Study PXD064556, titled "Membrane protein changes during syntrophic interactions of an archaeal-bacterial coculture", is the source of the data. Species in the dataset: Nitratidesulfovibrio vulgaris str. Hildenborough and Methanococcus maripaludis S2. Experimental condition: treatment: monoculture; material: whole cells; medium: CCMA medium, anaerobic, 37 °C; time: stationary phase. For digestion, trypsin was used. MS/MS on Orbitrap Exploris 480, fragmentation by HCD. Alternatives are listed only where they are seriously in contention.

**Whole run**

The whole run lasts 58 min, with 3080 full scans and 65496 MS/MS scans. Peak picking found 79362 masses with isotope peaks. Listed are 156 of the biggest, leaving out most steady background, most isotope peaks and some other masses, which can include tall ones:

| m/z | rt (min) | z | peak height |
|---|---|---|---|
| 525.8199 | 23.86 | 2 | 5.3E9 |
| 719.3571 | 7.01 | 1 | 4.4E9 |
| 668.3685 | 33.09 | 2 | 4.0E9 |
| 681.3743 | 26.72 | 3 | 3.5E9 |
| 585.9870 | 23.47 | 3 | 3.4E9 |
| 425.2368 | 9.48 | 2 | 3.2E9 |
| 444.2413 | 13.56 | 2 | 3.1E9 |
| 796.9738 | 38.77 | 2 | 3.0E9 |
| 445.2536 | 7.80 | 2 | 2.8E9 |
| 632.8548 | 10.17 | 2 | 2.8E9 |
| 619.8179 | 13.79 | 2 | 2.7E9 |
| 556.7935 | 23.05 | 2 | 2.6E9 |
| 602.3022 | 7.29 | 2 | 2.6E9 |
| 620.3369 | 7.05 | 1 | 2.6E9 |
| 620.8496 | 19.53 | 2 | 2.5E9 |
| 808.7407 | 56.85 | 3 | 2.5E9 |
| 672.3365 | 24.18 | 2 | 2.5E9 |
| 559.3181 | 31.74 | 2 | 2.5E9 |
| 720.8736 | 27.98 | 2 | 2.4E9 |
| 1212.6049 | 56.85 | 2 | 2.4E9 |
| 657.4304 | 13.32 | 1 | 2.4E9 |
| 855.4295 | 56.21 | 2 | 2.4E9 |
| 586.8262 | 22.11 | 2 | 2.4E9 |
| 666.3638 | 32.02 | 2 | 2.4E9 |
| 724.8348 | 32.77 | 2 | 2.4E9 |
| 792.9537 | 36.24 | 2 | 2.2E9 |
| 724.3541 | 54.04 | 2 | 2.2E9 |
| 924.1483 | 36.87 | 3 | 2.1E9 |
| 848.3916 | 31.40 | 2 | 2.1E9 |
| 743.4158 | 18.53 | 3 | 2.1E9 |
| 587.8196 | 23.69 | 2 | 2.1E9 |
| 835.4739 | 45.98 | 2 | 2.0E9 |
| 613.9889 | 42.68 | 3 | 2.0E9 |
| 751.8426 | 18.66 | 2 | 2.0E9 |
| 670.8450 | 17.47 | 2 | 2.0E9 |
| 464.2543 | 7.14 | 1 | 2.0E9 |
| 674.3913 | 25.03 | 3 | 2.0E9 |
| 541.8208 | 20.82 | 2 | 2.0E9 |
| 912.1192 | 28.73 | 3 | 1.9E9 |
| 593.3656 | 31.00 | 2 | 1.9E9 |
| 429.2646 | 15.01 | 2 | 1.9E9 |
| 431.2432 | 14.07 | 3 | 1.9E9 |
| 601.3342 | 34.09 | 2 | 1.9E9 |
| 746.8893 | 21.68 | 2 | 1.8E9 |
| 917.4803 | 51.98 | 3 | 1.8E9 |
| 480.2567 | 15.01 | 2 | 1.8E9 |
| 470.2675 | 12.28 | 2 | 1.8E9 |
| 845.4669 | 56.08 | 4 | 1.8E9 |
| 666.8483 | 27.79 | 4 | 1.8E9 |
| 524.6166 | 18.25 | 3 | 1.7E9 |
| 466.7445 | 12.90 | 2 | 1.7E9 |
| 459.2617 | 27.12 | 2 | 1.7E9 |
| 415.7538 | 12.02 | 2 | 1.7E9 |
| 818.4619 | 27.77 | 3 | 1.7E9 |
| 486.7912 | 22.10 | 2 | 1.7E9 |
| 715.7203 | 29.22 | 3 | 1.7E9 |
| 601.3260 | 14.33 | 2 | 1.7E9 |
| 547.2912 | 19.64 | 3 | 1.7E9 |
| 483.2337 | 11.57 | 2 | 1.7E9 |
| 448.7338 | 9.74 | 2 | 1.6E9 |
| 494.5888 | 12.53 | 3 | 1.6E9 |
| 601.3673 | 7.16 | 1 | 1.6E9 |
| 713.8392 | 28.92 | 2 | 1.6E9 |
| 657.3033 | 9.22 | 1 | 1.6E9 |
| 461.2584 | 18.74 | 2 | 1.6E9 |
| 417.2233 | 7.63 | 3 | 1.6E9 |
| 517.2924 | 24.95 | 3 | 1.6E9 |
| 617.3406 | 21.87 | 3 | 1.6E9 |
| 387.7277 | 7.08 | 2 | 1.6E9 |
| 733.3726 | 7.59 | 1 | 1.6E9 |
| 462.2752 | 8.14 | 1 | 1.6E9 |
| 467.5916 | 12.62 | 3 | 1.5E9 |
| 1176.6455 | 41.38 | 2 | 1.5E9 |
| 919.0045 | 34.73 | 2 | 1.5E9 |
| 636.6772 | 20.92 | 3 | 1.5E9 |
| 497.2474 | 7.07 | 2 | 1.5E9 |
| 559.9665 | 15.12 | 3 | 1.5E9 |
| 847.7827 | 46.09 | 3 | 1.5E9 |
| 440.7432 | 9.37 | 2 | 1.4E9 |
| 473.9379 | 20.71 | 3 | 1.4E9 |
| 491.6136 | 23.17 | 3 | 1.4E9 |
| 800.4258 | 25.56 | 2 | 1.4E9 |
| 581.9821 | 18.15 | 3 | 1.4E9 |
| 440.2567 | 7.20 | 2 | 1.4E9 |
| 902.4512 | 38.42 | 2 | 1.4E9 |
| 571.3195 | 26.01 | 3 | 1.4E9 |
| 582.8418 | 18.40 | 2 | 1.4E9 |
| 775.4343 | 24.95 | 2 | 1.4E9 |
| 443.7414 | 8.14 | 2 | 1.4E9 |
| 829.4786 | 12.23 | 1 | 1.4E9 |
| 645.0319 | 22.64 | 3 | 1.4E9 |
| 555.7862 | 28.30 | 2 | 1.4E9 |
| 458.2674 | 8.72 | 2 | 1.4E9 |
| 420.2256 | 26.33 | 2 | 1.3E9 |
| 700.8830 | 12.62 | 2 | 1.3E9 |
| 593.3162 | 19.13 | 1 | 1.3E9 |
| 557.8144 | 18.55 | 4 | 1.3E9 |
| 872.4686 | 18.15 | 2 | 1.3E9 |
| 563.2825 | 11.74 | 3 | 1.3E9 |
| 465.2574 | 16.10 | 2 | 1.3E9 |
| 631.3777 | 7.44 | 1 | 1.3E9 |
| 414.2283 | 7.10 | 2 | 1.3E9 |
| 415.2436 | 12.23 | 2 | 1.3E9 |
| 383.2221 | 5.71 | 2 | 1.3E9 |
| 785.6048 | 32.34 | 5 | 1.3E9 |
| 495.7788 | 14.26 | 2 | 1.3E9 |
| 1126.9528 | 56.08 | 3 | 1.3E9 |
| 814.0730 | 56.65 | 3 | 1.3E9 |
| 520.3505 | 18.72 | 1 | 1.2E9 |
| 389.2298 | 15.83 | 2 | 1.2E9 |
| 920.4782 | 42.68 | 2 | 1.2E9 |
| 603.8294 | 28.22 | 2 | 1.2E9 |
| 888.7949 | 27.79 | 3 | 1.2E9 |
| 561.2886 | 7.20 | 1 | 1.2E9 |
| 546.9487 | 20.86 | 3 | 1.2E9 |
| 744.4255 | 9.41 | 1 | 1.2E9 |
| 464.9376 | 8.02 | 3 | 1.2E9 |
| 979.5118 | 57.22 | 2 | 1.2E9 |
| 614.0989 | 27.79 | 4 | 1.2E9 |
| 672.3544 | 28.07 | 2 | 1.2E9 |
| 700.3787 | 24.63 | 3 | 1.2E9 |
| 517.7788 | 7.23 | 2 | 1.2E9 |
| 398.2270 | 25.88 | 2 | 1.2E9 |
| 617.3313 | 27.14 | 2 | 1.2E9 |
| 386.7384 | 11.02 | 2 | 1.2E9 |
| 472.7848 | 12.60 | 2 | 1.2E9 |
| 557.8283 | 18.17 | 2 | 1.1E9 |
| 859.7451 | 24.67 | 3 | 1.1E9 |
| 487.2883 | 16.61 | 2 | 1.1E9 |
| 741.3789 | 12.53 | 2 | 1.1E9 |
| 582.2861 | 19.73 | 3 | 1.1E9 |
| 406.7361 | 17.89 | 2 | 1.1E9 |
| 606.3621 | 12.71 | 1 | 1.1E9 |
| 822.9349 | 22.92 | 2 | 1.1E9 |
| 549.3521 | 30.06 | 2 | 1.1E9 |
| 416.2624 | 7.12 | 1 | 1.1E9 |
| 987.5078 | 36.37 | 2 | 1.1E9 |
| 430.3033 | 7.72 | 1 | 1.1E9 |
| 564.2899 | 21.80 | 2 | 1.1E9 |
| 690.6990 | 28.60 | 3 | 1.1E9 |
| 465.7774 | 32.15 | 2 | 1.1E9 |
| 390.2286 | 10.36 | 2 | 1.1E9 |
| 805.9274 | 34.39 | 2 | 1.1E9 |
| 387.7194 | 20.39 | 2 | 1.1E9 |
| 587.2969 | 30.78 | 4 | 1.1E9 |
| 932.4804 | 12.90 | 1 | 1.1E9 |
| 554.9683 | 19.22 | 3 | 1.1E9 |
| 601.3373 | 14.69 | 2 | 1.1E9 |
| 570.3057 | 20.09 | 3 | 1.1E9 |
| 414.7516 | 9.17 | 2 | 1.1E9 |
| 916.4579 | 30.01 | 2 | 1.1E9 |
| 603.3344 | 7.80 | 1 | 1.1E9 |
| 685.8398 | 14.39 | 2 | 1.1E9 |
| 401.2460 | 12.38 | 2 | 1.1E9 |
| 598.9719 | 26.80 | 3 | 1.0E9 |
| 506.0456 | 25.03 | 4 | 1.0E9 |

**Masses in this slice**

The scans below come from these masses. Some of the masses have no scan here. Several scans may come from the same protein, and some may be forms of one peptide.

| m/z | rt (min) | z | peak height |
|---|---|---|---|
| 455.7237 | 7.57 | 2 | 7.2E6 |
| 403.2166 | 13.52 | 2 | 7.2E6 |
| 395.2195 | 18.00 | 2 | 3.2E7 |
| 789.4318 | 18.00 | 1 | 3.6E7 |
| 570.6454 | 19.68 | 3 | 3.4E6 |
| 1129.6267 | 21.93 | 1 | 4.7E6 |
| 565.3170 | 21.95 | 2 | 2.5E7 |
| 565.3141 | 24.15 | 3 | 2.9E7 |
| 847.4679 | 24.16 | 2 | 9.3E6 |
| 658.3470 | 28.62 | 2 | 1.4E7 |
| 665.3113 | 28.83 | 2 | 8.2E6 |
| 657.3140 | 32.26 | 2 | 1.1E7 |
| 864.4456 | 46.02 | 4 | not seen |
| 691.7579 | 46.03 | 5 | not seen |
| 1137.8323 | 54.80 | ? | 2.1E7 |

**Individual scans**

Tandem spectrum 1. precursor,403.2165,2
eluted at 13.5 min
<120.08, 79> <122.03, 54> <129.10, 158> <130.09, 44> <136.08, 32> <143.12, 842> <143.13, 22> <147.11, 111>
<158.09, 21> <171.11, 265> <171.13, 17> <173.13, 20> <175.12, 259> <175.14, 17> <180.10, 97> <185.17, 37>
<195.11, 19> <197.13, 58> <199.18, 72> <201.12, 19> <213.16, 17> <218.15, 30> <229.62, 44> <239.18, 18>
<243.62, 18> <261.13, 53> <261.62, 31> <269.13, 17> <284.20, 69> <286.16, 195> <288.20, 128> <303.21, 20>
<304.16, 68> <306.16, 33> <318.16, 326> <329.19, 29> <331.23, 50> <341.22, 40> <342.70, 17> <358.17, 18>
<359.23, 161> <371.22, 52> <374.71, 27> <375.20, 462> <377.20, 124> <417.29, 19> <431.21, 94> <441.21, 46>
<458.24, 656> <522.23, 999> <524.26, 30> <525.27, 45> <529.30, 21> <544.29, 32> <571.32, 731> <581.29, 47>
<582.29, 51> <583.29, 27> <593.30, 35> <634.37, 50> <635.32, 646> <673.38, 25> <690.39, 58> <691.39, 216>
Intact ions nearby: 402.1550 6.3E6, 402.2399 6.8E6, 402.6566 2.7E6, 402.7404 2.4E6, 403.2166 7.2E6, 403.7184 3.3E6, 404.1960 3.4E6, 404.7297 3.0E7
Annotation: y1 +R at 175.12; y2 +E at 304.16; y3 +A at 375.20; y4 +M(+15.99) at 522.23; y4 2+ at 261.62; y5 +I at 635.32; y5 2+ at 318.16; y6 2+ +L at 374.71; b2 +GL at 171.11; b3 +I at 284.20; y1-NH3 at 158.09; y3-NH3 at 358.17; y4-CH4SO at 458.24; y4-CH4SO 2+ at 229.62; y5-CH4SO at 571.32; y5-CH4SO 2+ at 286.16; y6-CH4SO 2+ at 342.70; a2 at 143.12; int(IM(+15.99)) at 261.13
Interpretation: GLIM(+15.99)AER (95%)

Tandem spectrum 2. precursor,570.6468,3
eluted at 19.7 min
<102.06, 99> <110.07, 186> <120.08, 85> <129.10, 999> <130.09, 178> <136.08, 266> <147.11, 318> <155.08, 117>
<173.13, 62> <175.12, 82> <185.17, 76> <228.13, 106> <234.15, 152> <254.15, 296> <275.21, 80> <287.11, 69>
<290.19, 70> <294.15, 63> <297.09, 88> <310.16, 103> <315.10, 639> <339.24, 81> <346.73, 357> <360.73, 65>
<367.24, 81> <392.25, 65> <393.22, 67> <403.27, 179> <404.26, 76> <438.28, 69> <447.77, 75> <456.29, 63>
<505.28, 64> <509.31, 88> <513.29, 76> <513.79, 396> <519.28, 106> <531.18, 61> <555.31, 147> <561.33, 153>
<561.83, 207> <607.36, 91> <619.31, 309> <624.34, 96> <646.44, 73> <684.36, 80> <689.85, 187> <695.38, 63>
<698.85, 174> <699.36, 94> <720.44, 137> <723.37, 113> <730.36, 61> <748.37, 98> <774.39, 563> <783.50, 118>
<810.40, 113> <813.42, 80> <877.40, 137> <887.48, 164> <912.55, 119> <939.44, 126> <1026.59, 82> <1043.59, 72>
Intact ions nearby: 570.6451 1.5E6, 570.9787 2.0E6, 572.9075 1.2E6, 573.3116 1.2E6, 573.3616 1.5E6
Annotation: y1 +K at 147.11; y2 +M(+15.99) at 294.15; y3 +V at 393.22; y5 +PE at 619.31; y5 2+ at 310.16; y6 +E at 748.37; y7 +E at 877.40; b5 at 607.36; b6 +L at 720.44; b6 2+ at 360.73; y1-H2O at 129.10; y1-NH3 at 130.09; y6-CH4SO at 684.36; imm(E) at 102.06; imm(H) at 110.07
Interpretation: HLKEVLLEEPEVM(+15.99)K (99%)

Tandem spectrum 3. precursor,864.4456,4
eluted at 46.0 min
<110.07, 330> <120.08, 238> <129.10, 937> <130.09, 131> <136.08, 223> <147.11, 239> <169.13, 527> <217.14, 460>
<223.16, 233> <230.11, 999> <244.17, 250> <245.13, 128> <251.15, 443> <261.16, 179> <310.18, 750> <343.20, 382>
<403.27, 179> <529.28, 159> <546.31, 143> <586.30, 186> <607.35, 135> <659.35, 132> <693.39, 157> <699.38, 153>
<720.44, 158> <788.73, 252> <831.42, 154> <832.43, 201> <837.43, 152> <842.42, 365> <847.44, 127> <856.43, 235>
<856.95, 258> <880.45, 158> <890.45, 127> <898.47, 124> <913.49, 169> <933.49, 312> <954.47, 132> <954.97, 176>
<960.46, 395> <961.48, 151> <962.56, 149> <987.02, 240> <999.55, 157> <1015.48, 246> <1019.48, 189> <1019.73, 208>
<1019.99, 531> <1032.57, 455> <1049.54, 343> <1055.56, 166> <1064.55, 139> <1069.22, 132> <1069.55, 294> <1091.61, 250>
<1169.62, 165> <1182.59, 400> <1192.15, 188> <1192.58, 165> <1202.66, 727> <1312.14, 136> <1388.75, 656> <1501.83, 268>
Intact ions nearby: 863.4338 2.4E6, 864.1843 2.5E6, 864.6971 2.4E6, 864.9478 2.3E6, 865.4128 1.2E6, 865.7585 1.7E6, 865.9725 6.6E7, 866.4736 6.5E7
Compared with scan 2, this peptide measures about 1744.83 Da heavier. The peaks in common include that scan's b5, b6 and y1. Shifted by that mass, divided by the ion's charge: scan 2's y5 2+ to 1182.59 (y19 2+ here).
Annotation: y1 +K at 147.11; y2 +Y at 310.18; y6 at 831.42; y7 +E at 960.46; y15 2+ at 954.47; y16 2+ +M at 1019.99; y17 2+ +V at 1069.55; y19 2+ +PE at 1182.59; y19 3+ at 788.73; b2 +HL at 251.15; b5 +KEV at 607.35; b6 +L at 720.44; b8 +LE at 962.56; b9 +E at 1091.61; b9 2+ at 546.31; b11 2+ +PE at 659.35; b21 3+ at 832.43; y1-H2O at 129.10; y1-NH3 at 130.09; a2 at 223.16; imm(H) at 110.07; imm(F) at 120.08; imm(Y) at 136.08; y15 2+ 13C at 954.97
Interpretation: HLKEVLLEEPEVMKYVSLDEIEKMFDYK (90%)

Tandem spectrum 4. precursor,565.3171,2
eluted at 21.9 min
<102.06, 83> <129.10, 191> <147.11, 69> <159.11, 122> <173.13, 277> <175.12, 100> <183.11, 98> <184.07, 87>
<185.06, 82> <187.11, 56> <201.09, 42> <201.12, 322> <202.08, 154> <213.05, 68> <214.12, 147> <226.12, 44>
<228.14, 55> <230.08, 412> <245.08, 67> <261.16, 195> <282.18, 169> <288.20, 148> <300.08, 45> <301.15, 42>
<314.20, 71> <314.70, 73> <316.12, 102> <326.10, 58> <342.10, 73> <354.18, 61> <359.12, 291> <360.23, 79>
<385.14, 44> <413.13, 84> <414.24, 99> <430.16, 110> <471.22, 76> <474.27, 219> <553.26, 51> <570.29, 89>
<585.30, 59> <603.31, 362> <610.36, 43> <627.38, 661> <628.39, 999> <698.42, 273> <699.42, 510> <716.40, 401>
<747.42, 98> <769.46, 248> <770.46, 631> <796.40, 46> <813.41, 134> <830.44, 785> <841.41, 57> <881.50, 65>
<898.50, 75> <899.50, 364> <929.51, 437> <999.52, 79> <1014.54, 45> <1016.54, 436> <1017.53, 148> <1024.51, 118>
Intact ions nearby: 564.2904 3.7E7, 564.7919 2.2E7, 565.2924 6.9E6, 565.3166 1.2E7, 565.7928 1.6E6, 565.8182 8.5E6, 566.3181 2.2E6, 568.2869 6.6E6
Annotation: y1 +K at 147.11; y2 +N at 261.16; y3 +V at 360.23; y4 +N at 474.27; y5 +E at 603.31; y6 +L at 716.40; y7 +N at 830.44; y8 +V at 929.51; y9 +S at 1016.54; b2 +LS at 201.12; b4 +VN at 414.24; y1-H2O at 129.10; y5-H2O at 585.30; y7-NH3 at 813.41; y9-NH3 at 999.52; b2-H2O at 183.11; b3-H2O at 282.18; a2 at 173.13; int(SVN) at 301.15; int(NLEN) at 471.22; imm(E) at 102.06
Interpretation: LSVNLENVNK (99%)
Apparently also in the isolation window: NDEAAPLELR (2+, m/z 564.29): y1 at 175.12; b2 at 230.08; y2 at 288.20; b3 at 359.12; b4 at 430.16; y5 at 627.38; y6 at 698.42; y7 at 769.46; y8 at 898.50

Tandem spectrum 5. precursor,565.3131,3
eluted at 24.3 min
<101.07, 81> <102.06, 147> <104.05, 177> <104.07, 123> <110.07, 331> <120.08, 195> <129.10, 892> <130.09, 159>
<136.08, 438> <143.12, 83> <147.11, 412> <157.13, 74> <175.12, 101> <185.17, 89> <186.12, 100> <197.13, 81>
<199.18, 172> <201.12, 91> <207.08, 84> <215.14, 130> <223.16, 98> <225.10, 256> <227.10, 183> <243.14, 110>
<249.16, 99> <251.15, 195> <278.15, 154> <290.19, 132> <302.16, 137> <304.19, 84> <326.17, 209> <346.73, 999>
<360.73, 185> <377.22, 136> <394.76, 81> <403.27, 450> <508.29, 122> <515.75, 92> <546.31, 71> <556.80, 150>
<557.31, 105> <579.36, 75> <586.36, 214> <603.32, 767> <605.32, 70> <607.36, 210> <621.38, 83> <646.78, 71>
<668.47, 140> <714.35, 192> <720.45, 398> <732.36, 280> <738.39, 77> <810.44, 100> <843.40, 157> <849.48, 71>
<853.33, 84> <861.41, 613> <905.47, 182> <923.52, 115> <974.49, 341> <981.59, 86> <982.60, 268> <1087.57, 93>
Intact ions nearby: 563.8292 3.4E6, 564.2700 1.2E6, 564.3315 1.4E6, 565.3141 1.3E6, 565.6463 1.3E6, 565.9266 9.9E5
Relative to scan 2, the neutral mass is about 16.00 Da lighter. The peaks in common include scan 2's b5, b6, b6 2+ and y1. Shifted by that mass, divided by the ion's charge: scan 2's y2 to 278.15, y3 to 377.22, y5 to 603.32, y5 2+ to 302.16, y6 to 732.36.
Annotation: y1 +K at 147.11; y2 +M at 278.15; y3 +V at 377.22; y5 +PE at 603.32; y5 2+ at 302.16; y6 +E at 732.36; y7 +E at 861.41; y8 +L at 974.49; y9 +L at 1087.57; b2 +HL at 251.15; b4 +KE at 508.29; b5 +V at 607.36; b5 2+ at 304.19; b6 +L at 720.45; b6 2+ at 360.73; b9 2+ +LEE at 546.31; y1-H2O at 129.10; y1-NH3 at 130.09; y6-H2O at 714.35; y7-H2O at 843.40; a2 at 223.16; int(LE-CO) at 215.14; int(EP) at 227.10; int(LE) at 243.14; int(PEV) at 326.17; imm(E) at 102.06; imm(M) at 104.05; imm(H) at 110.07
Interpretation: HLKEVLLEEPEVMK (99%)

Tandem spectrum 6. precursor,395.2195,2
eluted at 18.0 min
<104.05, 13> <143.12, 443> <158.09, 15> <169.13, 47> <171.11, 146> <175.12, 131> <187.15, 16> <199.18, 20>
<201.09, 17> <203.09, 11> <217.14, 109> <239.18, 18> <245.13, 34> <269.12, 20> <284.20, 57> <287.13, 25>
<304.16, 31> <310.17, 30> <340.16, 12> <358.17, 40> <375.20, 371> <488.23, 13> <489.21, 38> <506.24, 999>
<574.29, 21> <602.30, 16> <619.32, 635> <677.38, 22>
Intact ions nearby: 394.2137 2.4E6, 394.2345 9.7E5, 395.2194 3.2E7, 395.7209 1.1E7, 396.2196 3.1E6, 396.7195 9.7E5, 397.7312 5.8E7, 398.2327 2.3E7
Relative to scan 1, the neutral mass is about 15.99 Da lighter. Shared peaks include scan 1's b2, b3, y1, y2 and y3. Shifted by that mass, divided by the ion's charge: scan 1's y4 to 506.24, y5 to 619.32, y5 2+ to 310.17.
Annotation: y1 +R at 175.12; y2 +E at 304.16; y3 +A at 375.20; y4 +M at 506.24; y5 +I at 619.32; y5 2+ at 310.17; b2 +GL at 171.11; b3 +I at 284.20; y1-NH3 at 158.09; y2-NH3 at 287.13; y3-NH3 at 358.17; y4-H2O at 488.23; y4-NH3 at 489.21; y5-NH3 at 602.30; a2 at 143.12; int(AE) at 201.09; int(MA) at 203.09; int(IM-CO) at 217.14; int(IM) at 245.13; imm(M) at 104.05
Interpretation: GLIMAER (95%)

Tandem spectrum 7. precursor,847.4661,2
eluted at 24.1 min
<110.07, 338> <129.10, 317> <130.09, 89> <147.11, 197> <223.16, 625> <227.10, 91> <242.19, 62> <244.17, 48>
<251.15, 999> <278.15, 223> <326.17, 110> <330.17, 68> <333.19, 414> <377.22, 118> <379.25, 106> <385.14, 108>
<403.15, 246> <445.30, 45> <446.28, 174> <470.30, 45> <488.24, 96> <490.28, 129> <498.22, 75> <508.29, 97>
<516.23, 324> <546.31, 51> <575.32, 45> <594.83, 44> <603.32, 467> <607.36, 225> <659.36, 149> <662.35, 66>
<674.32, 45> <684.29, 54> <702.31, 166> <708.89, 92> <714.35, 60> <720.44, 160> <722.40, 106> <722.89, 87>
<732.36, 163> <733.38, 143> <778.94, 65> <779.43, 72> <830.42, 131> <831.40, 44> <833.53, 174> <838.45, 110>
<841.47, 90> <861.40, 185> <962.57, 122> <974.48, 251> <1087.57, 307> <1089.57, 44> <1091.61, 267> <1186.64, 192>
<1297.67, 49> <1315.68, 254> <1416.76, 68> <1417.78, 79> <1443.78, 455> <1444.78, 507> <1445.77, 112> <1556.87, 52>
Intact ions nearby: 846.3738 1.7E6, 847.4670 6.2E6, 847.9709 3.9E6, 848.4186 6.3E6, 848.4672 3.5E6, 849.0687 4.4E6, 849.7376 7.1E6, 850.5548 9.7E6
Same neutral mass as scan 5, at another charge and at about the same time. Shared peaks include that scan's y1, y2, y3, y5, y6, y7, y8 and y9.
Annotation: y1 +K at 147.11; y2 +M at 278.15; y3 +V at 377.22; y5 +PE at 603.32; y6 +E at 732.36; y7 +E at 861.40; y8 +L at 974.48; y9 +L at 1087.57; y10 +V at 1186.64; y11 +E at 1315.68; y12 +K at 1443.78; y12 2+ at 722.40; y13 +L at 1556.87; y13 2+ at 778.94; b2 +HL at 251.15; b3 +K at 379.25; b4 +E at 508.29; b5 +V at 607.36; b6 +L at 720.44; b7 +L at 833.53; b8 +E at 962.57; b9 +E at 1091.61; b9 2+ at 546.31; b10 2+ +P at 594.83; b11 2+ +E at 659.36; b12 +V at 1416.76; b12 2+ at 708.89; y1-H2O at 129.10; y1-NH3 at 130.09; y6-H2O at 714.35; y11-H2O at 1297.67; b4-H2O at 490.28; a2 at 223.16; precursor-H2O 2+ at 838.45; int(EP) at 227.10; int(LK) at 242.19; int(PEV) at 326.17; int(LKEV) at 470.30; imm(H) at 110.07; b12 13C at 1417.78; y12 13C at 1444.78
Interpretation: HLKEVLLEEPEVMK (99%)

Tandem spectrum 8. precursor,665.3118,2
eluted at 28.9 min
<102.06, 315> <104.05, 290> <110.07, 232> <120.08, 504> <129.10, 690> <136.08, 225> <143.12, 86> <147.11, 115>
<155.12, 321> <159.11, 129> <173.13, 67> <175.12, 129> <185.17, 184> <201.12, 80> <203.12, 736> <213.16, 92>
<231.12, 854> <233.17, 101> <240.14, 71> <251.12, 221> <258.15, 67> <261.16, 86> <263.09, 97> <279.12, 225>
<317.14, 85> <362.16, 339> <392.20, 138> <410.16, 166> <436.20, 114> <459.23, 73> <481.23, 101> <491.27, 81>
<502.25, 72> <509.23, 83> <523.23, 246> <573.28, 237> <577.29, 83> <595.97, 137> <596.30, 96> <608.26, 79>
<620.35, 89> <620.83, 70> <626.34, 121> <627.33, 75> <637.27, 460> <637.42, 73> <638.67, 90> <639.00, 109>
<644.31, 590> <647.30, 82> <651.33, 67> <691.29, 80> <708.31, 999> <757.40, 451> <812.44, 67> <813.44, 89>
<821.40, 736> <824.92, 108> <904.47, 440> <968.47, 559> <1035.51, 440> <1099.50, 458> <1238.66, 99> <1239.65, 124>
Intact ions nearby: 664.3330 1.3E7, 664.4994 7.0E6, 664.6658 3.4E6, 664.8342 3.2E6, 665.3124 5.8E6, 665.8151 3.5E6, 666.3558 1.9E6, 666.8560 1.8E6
Annotation: y1 +R at 175.12; y4 +GM(+15.99)G at 436.20; y5 +S at 523.23; y6 +N at 637.27; y7 +A at 708.31; y8 +L at 821.40; y9 +F at 968.47; y10 +M at 1099.50; b2 +VM at 231.12; b3 +M at 362.16; b4 +F at 509.23; y5-CH4SO at 459.23; y6-CH4SO at 573.28; y7-CH4SO at 644.31; y7-NH3 at 691.29; y8-CH4SO at 757.40; y9-CH4SO at 904.47; y10-CH4SO at 1035.51; a2 at 203.12; a4 at 481.23; int(FL-CO) at 233.17; int(MF-CO) at 251.12; int(FL) at 261.16; int(MF) at 279.12; int(MFL) at 392.20; int(MMF) at 410.16; imm(M) at 104.05; imm(F) at 120.08
Interpretation: VMMFLANSGM(+15.99)GR (99%)

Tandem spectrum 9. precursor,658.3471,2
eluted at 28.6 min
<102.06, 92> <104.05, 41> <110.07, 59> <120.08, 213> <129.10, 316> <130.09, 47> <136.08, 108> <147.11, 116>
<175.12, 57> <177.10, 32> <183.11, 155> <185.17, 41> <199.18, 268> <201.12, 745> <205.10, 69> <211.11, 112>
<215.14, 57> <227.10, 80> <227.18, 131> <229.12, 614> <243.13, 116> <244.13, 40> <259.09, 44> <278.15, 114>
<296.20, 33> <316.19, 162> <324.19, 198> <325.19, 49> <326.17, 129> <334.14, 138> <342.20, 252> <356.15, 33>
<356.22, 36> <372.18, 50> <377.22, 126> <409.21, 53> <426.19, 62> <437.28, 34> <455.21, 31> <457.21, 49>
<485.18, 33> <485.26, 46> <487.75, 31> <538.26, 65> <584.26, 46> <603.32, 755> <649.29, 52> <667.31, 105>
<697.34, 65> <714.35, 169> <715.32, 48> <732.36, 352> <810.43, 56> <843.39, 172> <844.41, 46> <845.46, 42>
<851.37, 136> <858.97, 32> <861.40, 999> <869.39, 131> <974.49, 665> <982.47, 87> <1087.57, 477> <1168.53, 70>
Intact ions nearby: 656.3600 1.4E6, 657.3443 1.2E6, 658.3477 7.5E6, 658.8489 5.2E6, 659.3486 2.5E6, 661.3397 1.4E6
Compared with scan 5, the neutral mass is about 378.24 Da lighter. The peaks in common include that scan's y1, y2, y3, y5, y6, y7, y8 and y9. Shifted by that mass: that scan's b5 to 229.12 (b2 here), b6 to 342.20 (b3 here).
Annotation: y1 +K at 147.11; y2 +M at 278.15; y3 +V at 377.22; y5 +PE at 603.32; y6 +E at 732.36; y7 +E at 861.40; y8 +L at 974.49; y8 2+ at 487.75; y9 +L at 1087.57; b2 +EV at 229.12; b3 +L at 342.20; b7 at 810.43; y1-H2O at 129.10; y1-NH3 at 130.09; y6-H2O at 714.35; y7-H2O at 843.39; b2-H2O at 211.11; b3-H2O at 324.19; b4-H2O at 437.28; a1 at 102.06; a2 at 201.12; int(LL-CO) at 199.18; int(LE-CO) at 215.14; int(EP) at 227.10; int(LL) at 227.18; int(LE) at 243.13; int(EE) at 259.09; int(PEV) at 326.17; int(EEP) at 356.15; int(LLE) at 356.22; int(LEE) at 372.18; int(EPEV) at 455.21; int(PEVM) at 457.21; int(LLEE) at 485.26; imm(M) at 104.05
Interpretation: EVLLEEPEVMK (99%)

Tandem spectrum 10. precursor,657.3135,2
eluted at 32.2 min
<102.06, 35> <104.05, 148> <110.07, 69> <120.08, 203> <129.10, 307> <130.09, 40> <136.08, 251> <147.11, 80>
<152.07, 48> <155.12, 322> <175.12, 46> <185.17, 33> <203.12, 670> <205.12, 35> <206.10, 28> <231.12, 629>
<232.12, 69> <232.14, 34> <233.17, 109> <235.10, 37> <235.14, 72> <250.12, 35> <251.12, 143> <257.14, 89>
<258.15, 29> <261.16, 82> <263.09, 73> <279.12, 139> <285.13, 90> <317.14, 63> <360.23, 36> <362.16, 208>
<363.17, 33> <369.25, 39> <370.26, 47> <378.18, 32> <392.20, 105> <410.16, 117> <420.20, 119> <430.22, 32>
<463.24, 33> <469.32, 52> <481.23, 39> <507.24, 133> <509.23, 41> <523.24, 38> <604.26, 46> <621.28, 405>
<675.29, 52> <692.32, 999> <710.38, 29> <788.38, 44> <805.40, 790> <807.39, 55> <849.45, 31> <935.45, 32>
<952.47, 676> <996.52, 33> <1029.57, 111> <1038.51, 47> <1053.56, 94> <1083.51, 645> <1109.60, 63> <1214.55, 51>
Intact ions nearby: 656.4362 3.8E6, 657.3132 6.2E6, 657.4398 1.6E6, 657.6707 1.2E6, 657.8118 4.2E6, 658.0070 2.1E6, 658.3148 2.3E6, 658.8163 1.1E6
Compared with scan 8, the neutral mass is about 16.00 Da lighter. The peaks in common include that scan's b2, b3, b4 and y1. Shifted by that mass: scan 8's y4 to 420.20, y5 to 507.24, y6 to 621.28, y7 to 692.32, y8 to 805.40.
Annotation: y1 +R at 175.12; y2 +G at 232.14; y4 +GM at 420.20; y5 +S at 507.24; y6 +N at 621.28; y7 +A at 692.32; y8 +L at 805.40; y9 +F at 952.47; y10 +M at 1083.51; y11 +M at 1214.55; b2 +VM at 231.12; b3 +M at 362.16; b4 +F at 509.23; b7 +LAN at 807.39; y6-NH3 at 604.26; y7-NH3 at 675.29; y8-NH3 at 788.38; y9-NH3 at 935.45; a2 at 203.12; a4 at 481.23; int(FL-CO) at 233.17; int(MM-CO) at 235.10; int(FL) at 261.16; int(MM) at 263.09; int(MF) at 279.12; int(MFL) at 392.20; int(MMF) at 410.16; int(MMFL) at 523.24; imm(M) at 104.05; imm(F) at 120.08
Interpretation: VMMFLANSGMGR (99%)

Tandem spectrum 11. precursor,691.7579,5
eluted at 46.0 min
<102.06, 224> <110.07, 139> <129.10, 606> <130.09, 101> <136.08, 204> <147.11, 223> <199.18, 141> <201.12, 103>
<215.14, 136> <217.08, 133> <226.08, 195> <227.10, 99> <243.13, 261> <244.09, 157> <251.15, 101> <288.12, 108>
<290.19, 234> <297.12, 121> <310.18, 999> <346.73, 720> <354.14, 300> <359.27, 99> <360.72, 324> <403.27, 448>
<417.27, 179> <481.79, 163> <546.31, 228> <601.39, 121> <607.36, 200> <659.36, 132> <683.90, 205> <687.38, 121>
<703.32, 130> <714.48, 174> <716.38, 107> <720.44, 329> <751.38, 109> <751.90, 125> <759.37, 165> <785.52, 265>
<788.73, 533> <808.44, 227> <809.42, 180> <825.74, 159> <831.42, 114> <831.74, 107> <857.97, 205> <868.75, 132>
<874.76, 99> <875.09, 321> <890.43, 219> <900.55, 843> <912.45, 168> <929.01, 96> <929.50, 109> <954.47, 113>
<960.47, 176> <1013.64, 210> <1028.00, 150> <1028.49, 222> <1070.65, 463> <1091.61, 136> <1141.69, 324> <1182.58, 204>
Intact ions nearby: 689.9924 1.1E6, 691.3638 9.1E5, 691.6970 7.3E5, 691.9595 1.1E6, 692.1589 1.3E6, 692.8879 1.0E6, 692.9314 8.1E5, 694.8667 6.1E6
The same neutral mass as scan 3, at another charge and at about the same time. Recurring here: that scan's b9 2+, b11 2+, y1, y2, y7, y15 2+, y19 2+ and y19 3+.
Annotation: y1 +K at 147.11; y2 +Y at 310.18; y5 +MFD at 703.32; y7 +EK at 960.47; y12 2+ at 759.37; y14 2+ +YV at 890.43; y15 2+ +K at 954.47; y19 2+ at 1182.58; y19 3+ at 788.73; y20 3+ +E at 831.74; y21 3+ +E at 874.76; y22 3+ +L at 912.45; b2 +HL at 251.15; b5 +KEV at 607.36; b6 +L at 720.44; b6 2+ at 360.72; b7 2+ +L at 417.27; b8 2+ +E at 481.79; b9 +E at 1091.61; b9 2+ at 546.31; b11 2+ +PE at 659.36; y1-H2O at 129.10; y1-NH3 at 130.09; imm(E) at 102.06; imm(H) at 110.07; imm(Y) at 136.08
Interpretation: HLKEVLLEEPEVMKYVSLDEIEKMFDYK (99%)

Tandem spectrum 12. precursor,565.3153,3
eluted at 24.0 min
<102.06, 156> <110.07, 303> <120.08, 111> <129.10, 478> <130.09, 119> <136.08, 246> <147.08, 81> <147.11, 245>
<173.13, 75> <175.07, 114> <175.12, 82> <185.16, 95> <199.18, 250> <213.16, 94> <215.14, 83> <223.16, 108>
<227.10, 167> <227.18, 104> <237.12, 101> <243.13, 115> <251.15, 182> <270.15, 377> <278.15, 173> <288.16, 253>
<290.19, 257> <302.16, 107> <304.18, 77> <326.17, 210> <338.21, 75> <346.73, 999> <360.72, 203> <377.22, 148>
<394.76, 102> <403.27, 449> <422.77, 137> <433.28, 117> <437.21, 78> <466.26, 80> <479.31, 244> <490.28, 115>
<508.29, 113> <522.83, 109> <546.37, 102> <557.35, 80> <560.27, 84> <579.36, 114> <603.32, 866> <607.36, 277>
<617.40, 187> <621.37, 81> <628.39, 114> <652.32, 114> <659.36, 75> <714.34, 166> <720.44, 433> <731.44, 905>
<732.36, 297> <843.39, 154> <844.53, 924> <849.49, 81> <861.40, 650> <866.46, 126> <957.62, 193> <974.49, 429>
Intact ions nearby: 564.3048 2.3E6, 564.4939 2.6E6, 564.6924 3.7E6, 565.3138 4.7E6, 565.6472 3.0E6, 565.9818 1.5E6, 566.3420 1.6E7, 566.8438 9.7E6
The same neutral mass as scan 7, at another charge and at about the same time. The peaks in common include scan 7's b11 2+, y1, y2, y3, y5, y6, y7 and y8.
Annotation: y1 +K at 147.11; y2 +M at 278.15; y3 +V at 377.22; y5 +PE at 603.32; y5 2+ at 302.16; y6 +E at 732.36; y7 +E at 861.40; y8 +L at 974.49; b2 +HL at 251.15; b4 +KE at 508.29; b5 +V at 607.36; b5 2+ at 304.18; b6 +L at 720.44; b6 2+ at 360.72; b11 2+ at 659.36; y1-H2O at 129.10; y1-NH3 at 130.09; y6-H2O at 714.34; y7-H2O at 843.39; b4-H2O at 490.28; a2 at 223.16; a5 at 579.36; int(PEV) at 326.17; imm(E) at 102.06; imm(H) at 110.07
Interpretation: HLKEVLLEEPEVMK (99%)

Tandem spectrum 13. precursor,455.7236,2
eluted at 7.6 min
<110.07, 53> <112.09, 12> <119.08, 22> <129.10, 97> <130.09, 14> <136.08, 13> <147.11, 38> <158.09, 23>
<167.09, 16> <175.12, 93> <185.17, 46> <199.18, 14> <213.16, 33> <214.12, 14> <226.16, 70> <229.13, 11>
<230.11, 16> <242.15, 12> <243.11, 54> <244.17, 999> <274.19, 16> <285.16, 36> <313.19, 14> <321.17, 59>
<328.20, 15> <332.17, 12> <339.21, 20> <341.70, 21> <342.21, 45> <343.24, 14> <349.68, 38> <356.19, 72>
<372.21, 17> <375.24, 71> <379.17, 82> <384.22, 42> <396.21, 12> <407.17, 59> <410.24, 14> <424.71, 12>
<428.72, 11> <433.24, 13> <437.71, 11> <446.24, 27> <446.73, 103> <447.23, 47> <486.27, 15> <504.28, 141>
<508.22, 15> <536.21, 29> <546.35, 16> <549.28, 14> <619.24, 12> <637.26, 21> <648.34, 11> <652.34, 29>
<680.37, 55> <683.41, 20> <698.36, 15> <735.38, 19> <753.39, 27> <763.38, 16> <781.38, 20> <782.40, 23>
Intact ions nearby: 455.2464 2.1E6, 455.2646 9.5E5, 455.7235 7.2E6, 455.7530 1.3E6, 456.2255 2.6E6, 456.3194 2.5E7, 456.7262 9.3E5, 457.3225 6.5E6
Annotation: y1 +R at 175.12; y2 +V at 274.19; y3 +T at 375.24; y4 +E at 504.28; y5 2+ +H at 321.17; y6 +G at 698.36; y6 2+ at 349.68; b4 at 407.17; b5 +E at 536.21; b6 +T at 637.26; y1-NH3 at 158.09; y4-H2O at 486.27; a4 at 379.17; a5 at 508.22; imm(H) at 110.07; imm(R-NH3) at 112.09
Interpretation: (-17.03)-QTGHETVR (99%)

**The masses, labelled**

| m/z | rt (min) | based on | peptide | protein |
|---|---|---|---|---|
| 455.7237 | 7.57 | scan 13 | (-17.03)-QTGHETVR | purB |
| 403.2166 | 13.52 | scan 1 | GLIM(+15.99)AER | purB |
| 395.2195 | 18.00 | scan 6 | GLIMAER | purB |
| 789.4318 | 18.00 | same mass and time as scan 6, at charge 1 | GLIMAER | purB |
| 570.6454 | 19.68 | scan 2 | HLKEVLLEEPEVM(+15.99)K | purB |
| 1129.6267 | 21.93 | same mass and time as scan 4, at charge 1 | LSVNLENVNK | purB |
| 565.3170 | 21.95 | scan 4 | LSVNLENVNK | purB |
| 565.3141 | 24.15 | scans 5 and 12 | HLKEVLLEEPEVMK | purB |
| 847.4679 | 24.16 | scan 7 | HLKEVLLEEPEVMK | purB |
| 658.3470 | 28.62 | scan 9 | EVLLEEPEVMK | purB |
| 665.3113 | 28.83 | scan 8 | VMMFLANSGM(+15.99)GR | purB |
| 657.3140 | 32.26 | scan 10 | VMMFLANSGMGR | purB |
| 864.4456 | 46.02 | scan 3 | HLKEVLLEEPEVMKYVSLDEIEKMFDYK | purB |
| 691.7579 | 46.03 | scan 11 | HLKEVLLEEPEVMKYVSLDEIEKMFDYK | purB |
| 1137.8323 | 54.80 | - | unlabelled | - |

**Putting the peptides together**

- Scans 1, 2, 3, 4, 5, 6, 7, 8, 9, 10, 11, 12 and 13: 7 peptides of Adenylosuccinate lyase (purB, Q6LYM0). These scans cover residues 347-356, 363-389 and 401-428 of its 449 residues.